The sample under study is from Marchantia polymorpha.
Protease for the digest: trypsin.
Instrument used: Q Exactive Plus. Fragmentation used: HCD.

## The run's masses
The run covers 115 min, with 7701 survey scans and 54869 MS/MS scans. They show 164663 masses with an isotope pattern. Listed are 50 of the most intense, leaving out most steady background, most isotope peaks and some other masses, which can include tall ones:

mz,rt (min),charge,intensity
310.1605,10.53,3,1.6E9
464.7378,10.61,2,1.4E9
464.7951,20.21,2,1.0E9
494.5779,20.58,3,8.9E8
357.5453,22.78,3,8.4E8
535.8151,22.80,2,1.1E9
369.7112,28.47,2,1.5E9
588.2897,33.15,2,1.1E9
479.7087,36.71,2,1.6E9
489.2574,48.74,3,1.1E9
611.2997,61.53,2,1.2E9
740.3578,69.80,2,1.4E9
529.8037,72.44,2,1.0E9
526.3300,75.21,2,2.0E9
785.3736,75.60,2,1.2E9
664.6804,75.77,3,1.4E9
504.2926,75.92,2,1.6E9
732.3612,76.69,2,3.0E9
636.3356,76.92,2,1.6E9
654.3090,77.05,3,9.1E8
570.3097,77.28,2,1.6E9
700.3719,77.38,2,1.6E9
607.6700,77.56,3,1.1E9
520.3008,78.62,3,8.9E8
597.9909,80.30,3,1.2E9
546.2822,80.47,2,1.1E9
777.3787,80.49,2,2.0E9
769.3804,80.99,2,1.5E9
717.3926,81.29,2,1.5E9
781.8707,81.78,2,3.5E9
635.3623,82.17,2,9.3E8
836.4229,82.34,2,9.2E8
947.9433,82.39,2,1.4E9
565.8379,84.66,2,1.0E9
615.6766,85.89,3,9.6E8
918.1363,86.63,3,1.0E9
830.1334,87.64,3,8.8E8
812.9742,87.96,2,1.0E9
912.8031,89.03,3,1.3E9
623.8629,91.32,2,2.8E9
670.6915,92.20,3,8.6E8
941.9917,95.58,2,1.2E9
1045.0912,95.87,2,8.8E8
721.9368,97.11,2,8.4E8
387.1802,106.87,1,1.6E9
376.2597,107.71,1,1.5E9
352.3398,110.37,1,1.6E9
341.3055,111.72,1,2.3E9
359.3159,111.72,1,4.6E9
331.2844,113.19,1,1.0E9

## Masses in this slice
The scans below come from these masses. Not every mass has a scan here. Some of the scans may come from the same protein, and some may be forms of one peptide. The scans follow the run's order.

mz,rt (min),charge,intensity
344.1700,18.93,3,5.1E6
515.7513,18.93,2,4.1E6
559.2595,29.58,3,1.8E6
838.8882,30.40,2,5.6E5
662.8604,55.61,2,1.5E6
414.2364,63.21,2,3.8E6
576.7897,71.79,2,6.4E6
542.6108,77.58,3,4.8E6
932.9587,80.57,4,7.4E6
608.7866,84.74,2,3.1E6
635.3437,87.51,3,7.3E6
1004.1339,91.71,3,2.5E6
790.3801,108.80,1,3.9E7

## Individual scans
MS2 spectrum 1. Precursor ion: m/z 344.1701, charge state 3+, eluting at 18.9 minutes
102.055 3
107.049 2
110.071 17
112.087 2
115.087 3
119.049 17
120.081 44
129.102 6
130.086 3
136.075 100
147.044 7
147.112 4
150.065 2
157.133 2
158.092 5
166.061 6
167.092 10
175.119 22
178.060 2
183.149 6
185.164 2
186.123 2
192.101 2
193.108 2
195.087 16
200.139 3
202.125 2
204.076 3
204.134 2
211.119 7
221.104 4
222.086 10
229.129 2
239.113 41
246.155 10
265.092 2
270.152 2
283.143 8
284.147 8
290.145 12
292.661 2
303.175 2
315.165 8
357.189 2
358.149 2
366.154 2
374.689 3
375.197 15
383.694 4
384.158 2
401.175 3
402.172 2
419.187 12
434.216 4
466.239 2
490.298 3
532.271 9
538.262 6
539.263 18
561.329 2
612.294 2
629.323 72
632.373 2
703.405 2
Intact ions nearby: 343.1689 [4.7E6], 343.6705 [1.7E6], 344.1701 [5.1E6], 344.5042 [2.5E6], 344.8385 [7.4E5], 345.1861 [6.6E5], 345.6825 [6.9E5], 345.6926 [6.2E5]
What each peak is: 175.119 = y1 +R, 290.145 = y2 +D, 419.187 = y3 +E, 532.271 = y4 +L, 629.323 = y5 +P, 315.165 = y5 2+, 383.694 = y6 2+ +H, 434.216 = y7 2+ +T, 402.172 = b3 +YTH, 158.092 = y1-NH3, 401.175 = y3-H2O, 612.294 = y5-NH3, 374.689 = y6-H2O 2+, 211.119 = internal TH-CO, 221.104 = internal TH-H2O, 239.113 = internal TH, 102.055 = E immonium, 110.071 = H immonium, 112.087 = R-NH3 immonium, 136.075 = Y immonium
Assignment: YTHPLEDR, probability 99%

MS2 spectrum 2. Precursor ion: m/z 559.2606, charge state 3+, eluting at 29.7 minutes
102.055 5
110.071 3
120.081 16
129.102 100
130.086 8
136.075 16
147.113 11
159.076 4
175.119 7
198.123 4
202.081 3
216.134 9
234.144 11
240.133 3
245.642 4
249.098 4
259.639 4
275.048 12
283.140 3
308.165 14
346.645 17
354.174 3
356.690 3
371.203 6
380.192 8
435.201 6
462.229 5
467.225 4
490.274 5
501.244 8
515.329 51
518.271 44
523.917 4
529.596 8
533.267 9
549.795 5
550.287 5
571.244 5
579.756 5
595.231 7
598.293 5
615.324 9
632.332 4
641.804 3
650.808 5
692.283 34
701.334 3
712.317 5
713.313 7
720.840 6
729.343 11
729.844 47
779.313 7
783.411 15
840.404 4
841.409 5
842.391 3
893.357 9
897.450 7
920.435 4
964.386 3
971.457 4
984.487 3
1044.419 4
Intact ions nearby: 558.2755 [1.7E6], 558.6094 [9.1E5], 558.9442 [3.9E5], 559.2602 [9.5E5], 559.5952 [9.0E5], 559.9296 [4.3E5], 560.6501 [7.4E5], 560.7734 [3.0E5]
What each peak is: 147.113 = y1 +K, 435.201 = y3 +C[+57.0215]Q, 595.231 = y4 +C[+57.0215], 692.283 = y5 +P, 346.645 = y5 2+, 779.313 = y6 +S, 893.357 = y7 +N, 964.386 = y8 +A, 579.756 = y10 2+ +PP, 371.203 = b4, 518.271 = b5 +F, 259.639 = b5 2+, 615.324 = b6 +P, 308.165 = b6 2+, 356.690 = b7 2+ +P, 783.411 = b8 +A, 897.450 = b9 +N, 984.487 = b10 +S, 129.102 = y1-H2O, 130.086 = y1-NH3, 1044.419 = y9-NH3, 571.244 = y10-NH3 2+, 283.140 = b3-NH3, 354.174 = b4-NH3, 501.244 = b5-NH3, 598.293 = b6-NH3, 490.274 = a5, 380.192 = internal PPAN, 467.225 = internal PPANS, 120.081 = F immonium
Assignment: KGNAFPPANSPC[+57.0215]C[+57.0215]QK, probability 99%

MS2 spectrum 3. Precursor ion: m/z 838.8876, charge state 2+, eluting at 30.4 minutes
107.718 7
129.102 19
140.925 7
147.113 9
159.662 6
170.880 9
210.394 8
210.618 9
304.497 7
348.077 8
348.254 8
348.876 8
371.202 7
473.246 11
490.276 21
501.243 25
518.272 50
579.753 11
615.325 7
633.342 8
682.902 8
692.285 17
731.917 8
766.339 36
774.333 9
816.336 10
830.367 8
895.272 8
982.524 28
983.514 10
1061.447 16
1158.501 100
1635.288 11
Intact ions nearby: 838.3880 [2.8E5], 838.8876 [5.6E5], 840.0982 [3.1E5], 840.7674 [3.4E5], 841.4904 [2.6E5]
What each peak is: 147.113 = y1 +K, 692.285 = y5, 1061.447 = y9, 1158.501 = y10 +P, 579.753 = y10 2+, 774.333 = y14 2+, 371.202 = b4, 518.272 = b5 +F, 615.325 = b6 +P, 129.102 = y1-H2O, 501.243 = b5-NH3, 490.276 = a5
Assignment: KGNAFPPANSPC[+57.0215]C[+57.0215]QK with an M+1 precursor, probability 90%

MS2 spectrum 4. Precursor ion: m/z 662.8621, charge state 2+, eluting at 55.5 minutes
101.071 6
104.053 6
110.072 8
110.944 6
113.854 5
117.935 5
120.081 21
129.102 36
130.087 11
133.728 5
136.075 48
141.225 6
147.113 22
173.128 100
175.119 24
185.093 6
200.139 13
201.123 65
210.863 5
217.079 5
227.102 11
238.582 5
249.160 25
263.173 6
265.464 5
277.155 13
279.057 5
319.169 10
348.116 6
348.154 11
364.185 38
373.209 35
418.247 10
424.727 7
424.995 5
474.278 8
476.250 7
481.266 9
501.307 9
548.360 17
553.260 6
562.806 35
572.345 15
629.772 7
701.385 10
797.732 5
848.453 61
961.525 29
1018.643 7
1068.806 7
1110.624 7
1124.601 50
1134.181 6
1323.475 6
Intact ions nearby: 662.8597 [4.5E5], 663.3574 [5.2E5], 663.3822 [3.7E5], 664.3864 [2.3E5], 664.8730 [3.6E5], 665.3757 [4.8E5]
What each peak is: 147.113 = y1 +K, 373.209 = y3 +PE, 501.307 = y4 +K, 572.345 = y5 +A, 701.385 = y6 +E, 848.453 = y7 +F, 424.727 = y7 2+, 961.525 = y8 +L, 481.266 = y8 2+, 1124.601 = y9 +Y, 562.806 = y9 2+, 201.123 = b2 +TV, 364.185 = b3 +Y, 129.102 = y1-H2O, 130.087 = y1-NH3, 173.128 = a2, 200.139 = internal AK, 227.102 = internal PE, 249.160 = internal YL-CO, 277.155 = internal YL, 348.154 = internal FEA, 476.250 = internal FEAK, 120.081 = F immonium, 136.075 = Y immonium
Assignment: TVYLFEAKPEK, probability 99%

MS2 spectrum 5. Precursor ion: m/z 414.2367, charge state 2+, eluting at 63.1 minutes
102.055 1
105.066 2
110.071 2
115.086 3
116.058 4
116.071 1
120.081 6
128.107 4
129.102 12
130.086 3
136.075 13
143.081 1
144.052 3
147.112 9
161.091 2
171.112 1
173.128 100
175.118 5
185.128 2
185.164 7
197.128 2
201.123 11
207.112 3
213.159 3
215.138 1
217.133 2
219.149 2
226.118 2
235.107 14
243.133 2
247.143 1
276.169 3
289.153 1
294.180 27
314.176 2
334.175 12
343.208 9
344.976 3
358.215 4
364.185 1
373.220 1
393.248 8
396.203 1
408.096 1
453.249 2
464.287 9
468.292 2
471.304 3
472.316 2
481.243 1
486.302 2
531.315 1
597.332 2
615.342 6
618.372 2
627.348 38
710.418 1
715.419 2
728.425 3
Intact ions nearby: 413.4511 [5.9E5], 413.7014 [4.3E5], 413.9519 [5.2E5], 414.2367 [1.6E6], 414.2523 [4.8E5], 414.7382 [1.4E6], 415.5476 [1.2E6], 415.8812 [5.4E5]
What each peak is: 147.112 = y1 +K, 294.180 = y2 +F, 393.248 = y3 +V, 464.287 = y4 +A, 627.348 = y5 +Y, 314.176 = y5 2+, 201.123 = b2 +SI, 364.185 = b3 +Y, 129.102 = y1-H2O, 130.086 = y1-NH3, 276.169 = y2-H2O, 173.128 = a2, 171.112 = internal AV, 207.112 = internal YA-CO, 219.149 = internal VF-CO, 235.107 = internal YA, 247.143 = internal VF, 334.175 = internal YAV, 481.243 = internal YAVF, 120.081 = F immonium, 136.075 = Y immonium
Assignment: SIYAVFK, probability 99%

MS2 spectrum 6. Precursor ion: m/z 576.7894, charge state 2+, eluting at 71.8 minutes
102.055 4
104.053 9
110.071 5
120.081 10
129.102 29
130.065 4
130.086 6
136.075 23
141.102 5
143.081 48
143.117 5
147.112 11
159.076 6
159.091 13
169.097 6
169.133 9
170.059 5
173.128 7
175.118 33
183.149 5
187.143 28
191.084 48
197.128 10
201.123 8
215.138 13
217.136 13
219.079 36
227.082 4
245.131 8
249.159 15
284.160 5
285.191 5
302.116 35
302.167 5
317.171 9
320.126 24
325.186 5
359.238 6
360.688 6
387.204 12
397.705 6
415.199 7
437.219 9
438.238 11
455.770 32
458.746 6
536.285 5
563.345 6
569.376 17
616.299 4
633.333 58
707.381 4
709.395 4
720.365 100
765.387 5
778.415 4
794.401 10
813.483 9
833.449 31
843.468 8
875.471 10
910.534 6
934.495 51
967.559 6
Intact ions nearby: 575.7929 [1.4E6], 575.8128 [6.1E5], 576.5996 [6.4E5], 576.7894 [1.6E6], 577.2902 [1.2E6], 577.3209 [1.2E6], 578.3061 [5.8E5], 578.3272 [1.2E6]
What each peak is: 175.118 = y1 +R, 536.285 = y4 +VFD, 633.333 = y5 +P, 317.171 = y5 2+, 720.365 = y6 +S, 360.688 = y6 2+, 833.449 = y7 +I, 934.495 = y8 +T, 219.079 = b2 +SM, 320.126 = b3 +T, 458.746 = y8-H2O 2+, 302.116 = b3-H2O, 415.199 = b4-H2O, 191.084 = a2, 169.133 = internal PV-CO, 173.128 = internal IS-CO, 187.143 = internal TI-CO, 197.128 = internal PV, 201.123 = internal IS, 215.138 = internal TI, 284.160 = internal SPV, 302.167 = internal TIS, 104.053 = M immonium, 120.081 = F immonium
Assignment: SMTISPVFDR, probability 99%

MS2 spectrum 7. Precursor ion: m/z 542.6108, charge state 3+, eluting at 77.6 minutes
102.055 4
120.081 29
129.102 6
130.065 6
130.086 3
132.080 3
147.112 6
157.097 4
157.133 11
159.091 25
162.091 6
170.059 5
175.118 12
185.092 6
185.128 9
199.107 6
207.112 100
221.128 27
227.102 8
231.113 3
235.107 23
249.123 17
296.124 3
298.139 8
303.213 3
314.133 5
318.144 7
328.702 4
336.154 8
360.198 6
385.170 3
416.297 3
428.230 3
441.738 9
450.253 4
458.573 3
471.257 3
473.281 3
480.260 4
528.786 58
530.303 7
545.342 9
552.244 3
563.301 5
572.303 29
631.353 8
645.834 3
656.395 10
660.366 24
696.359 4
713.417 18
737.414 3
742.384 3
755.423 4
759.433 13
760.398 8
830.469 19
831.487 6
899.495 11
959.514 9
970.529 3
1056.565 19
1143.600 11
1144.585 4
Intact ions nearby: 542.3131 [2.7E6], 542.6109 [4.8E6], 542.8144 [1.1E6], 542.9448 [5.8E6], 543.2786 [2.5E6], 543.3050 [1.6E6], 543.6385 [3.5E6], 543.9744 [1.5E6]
What each peak is: 175.118 = y1 +R, 303.213 = y2 +K, 416.297 = y3 +L, 545.342 = y4 +E, 660.366 = y5 +D, 759.433 = y6 +V, 830.469 = y7 +A, 959.514 = y8 +E, 480.260 = y8 2+, 1056.565 = y9 +P, 528.786 = y9 2+, 1143.600 = y10 +S, 572.303 = y10 2+, 645.834 = y11 2+ +F, 696.359 = y12 2+ +T, 235.107 = b2 +SF, 336.154 = b3 +T, 471.257 = y8-H2O 2+, 563.301 = y10-H2O 2+, 318.144 = b3-H2O, 552.244 = b5-H2O, 207.112 = a2, 157.097 = internal SP-CO, 185.092 = internal SP, 199.107 = internal PE-CO, 221.128 = internal FT-CO, 227.102 = internal PE, 231.113 = internal FT-H2O, 249.123 = internal FT, 296.124 = internal SPE-H2O, 298.139 = internal PEA, 314.133 = internal SPE, 385.170 = internal SPEA, 102.055 = E immonium, 120.081 = F immonium
Assignment: SFTFSPEAVDELKR, probability 99%
Probable second peptide in the scan: LAWGPEAIVK, 2+, precursor 542.31. Ions: 147.112 = y1, 185.128 = b2, 428.230 = b4, 656.395 = y6, 713.417 = y7, 899.495 = y8, 970.529 = y9

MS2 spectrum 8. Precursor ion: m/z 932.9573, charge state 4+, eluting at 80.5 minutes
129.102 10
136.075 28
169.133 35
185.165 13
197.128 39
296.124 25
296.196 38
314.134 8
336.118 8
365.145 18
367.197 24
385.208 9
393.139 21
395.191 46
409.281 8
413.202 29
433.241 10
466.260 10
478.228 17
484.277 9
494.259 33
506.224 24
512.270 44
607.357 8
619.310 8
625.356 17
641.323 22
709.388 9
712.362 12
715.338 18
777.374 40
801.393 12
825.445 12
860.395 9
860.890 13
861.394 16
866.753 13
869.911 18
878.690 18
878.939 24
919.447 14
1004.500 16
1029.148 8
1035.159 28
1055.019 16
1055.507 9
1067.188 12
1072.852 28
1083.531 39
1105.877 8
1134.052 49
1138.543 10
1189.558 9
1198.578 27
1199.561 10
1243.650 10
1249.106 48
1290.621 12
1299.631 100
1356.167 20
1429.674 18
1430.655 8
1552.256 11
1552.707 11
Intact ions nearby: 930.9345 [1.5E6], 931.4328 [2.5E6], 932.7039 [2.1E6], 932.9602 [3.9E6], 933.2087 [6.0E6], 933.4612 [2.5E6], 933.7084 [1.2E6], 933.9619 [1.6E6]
What each peak is: 433.241 = y4, 709.388 = y6 +YI, 1138.543 = y10, 1429.674 = y13 +PGH, 715.338 = y13 2+, 869.911 = y16 2+ +HTA, 919.447 = y17 2+ +V, 1004.500 = y19 2+ +GL, 1055.019 = y20 2+ +T, 1083.531 = y21 2+ +G, 1134.052 = y22 2+ +T, 1198.578 = y23 2+ +E, 1249.106 = y24 2+ +T, 1299.631 = y25 2+ +T, 866.753 = y25 3+, 1356.167 = y26 2+ +I, 1035.159 = y30 3+, 1072.852 = y31 3+ +I, 1105.877 = y32 3+ +V, 878.690 = y34 4+ +PV, 314.134 = b3 +ESP, 413.202 = b4 +V, 512.270 = b5 +V, 625.356 = b6 +I, 129.102 = y1-H2O, 861.394 = y16-NH3 2+, 1290.621 = y25-H2O 2+, 296.124 = b3-H2O, 395.191 = b4-H2O, 494.259 = b5-H2O, 385.208 = a4, 484.277 = a5, 169.133 = internal PV-CO, 197.128 = internal PV, 296.196 = internal PVV, 336.118 = internal GDY, 393.139 = internal GGDY, 409.281 = internal PVVI, 136.075 = Y immonium, 878.939 = y34 4+ isotope
Assignment: ESPVVIGGDYITTETGTGLVHTAPGHGQEDYITGQK with an M+1 precursor, probability 99%

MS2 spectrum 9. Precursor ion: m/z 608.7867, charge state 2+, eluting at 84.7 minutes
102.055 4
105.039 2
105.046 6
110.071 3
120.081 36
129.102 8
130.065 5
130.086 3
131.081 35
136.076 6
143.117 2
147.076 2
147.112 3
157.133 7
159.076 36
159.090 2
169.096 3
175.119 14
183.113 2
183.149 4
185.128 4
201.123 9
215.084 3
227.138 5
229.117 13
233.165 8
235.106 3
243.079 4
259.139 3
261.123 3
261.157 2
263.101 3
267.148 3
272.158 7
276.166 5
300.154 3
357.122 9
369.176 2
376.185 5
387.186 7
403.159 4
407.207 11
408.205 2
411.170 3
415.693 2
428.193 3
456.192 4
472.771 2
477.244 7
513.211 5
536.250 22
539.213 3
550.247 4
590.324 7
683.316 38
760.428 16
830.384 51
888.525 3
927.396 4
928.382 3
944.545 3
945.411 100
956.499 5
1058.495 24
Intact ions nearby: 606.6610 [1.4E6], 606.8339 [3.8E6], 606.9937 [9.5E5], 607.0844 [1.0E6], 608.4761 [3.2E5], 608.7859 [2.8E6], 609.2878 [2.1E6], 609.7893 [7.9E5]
What each peak is: 175.119 = y1 +R, 276.166 = y2 +T, 407.207 = y3 +M, 536.250 = y4 +E, 683.316 = y5 +F, 830.384 = y6 +F, 415.693 = y6 2+, 945.411 = y7 +D, 1058.495 = y8 +I, 159.076 = b2 +SA, 272.158 = b3 +I, 387.186 = b4 +D, 259.139 = y2-NH3, 927.396 = y7-H2O, 928.382 = y7-NH3, 369.176 = b4-H2O, 131.081 = a2, 157.133 = internal AI-CO, 185.128 = internal AI, 201.123 = internal ID-CO, 229.117 = internal ID, 235.106 = internal DF-CO, 263.101 = internal DF, 300.154 = internal AID, 376.185 = internal IDF, 539.213 = internal DFFE, 102.055 = E immonium, 120.081 = F immonium
Assignment: SAIDFFEMTR, probability 99%

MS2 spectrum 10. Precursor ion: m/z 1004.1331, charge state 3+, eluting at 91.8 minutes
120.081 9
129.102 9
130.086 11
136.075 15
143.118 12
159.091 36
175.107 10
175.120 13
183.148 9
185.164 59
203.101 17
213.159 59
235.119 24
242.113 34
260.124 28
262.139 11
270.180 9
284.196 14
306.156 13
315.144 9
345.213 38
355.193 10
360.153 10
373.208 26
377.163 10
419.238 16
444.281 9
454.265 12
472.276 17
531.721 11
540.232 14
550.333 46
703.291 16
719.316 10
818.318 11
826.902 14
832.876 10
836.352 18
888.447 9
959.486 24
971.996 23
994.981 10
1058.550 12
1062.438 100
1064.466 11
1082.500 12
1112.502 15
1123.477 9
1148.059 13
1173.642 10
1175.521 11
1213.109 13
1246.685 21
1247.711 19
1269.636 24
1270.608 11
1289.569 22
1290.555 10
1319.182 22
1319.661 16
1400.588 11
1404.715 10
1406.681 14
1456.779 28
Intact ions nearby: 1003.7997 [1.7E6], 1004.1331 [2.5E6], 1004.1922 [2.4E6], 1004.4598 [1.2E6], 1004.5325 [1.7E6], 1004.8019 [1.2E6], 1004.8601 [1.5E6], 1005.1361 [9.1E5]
What each peak is: 262.139 = y2 +DK, 377.163 = y3 +D, 540.232 = y4 +Y, 703.291 = y5 +Y, 818.318 = y6 +D, 1062.438 = y8 +PF, 531.721 = y8 2+, 1175.521 = y9 +L, 1289.569 = y10 +N, 213.159 = b2 +VI, 284.196 = b3 +A, 1406.681 = b13, 129.102 = y1-H2O, 130.086 = y1-NH3, 1400.588 = y11-NH3, 185.164 = a2, 360.153 = internal PFD, 120.081 = F immonium, 136.075 = Y immonium, 159.091 = W immonium
Assignment: VIAPVMPHM[+15.9949]AEDVWQNLPFDYYDDK with an M+1 precursor, probability 40%; VIAPVM[+15.9949]PHMAEDVWQNLPFDYYDDK with an M+1 precursor, probability 40%
The site of the modification is ambiguous.

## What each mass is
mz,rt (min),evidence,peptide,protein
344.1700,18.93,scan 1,YTHPLEDR,isoleucine--tRNA ligase (A0A176WLX9)
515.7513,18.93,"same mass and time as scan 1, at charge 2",YTHPLEDR,isoleucine--tRNA ligase (A0A176WLX9)
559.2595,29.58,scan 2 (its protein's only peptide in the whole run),KGNAFPPANSPC[+57.0215]C[+57.0215]QK,Bifunctional inhibitor/plant lipid transfer protein/seed storage helical domain-containing protein (A0A176WAJ7) (rests on one peptide)
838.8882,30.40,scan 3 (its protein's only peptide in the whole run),KGNAFPPANSPC[+57.0215]C[+57.0215]QK with an M+1 precursor,Bifunctional inhibitor/plant lipid transfer protein/seed storage helical domain-containing protein (A0A176WAJ7) (rests on one peptide)
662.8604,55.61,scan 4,TVYLFEAKPEK,Uncharacterized protein (A0AAF6B7T0)
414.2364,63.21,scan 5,SIYAVFK,isoleucine--tRNA ligase (A0A176WLX9)
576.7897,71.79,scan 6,SMTISPVFDR,Uncharacterized protein (A0AAF6B7T0)
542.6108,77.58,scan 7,SFTFSPEAVDELKR,Uncharacterized protein (A0AAF6B7T0)
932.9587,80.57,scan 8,ESPVVIGGDYITTETGTGLVHTAPGHGQEDYITGQK with an M+1 precursor,isoleucine--tRNA ligase (A0A176WLX9)
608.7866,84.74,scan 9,SAIDFFEMTR,Uncharacterized protein (A0AAF6B7T0)
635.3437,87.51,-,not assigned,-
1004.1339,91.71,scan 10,VIAPVMPHM[+15.9949]AEDVWQNLPFDYYDDK with an M+1 precursor (only a guess),"isoleucine--tRNA ligase (A0A176WLX9), if the peptide is right"
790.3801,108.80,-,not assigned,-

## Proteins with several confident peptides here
- Scans 1, 5 and 8: 3 peptides of isoleucine--tRNA ligase (AXG93_4689s1280, A0A176WLX9). These scans cover residues 806-812 and 931-974 of its 1789 residues. Scan 10 may belong here too.
- Scans 4, 6, 7 and 9: 4 peptides of Uncharacterized protein (Mp_4g08550, A0AAF6B7T0). These scans cover residues 106-116, 245-254, 294-307 and 411-420 of its 495 residues.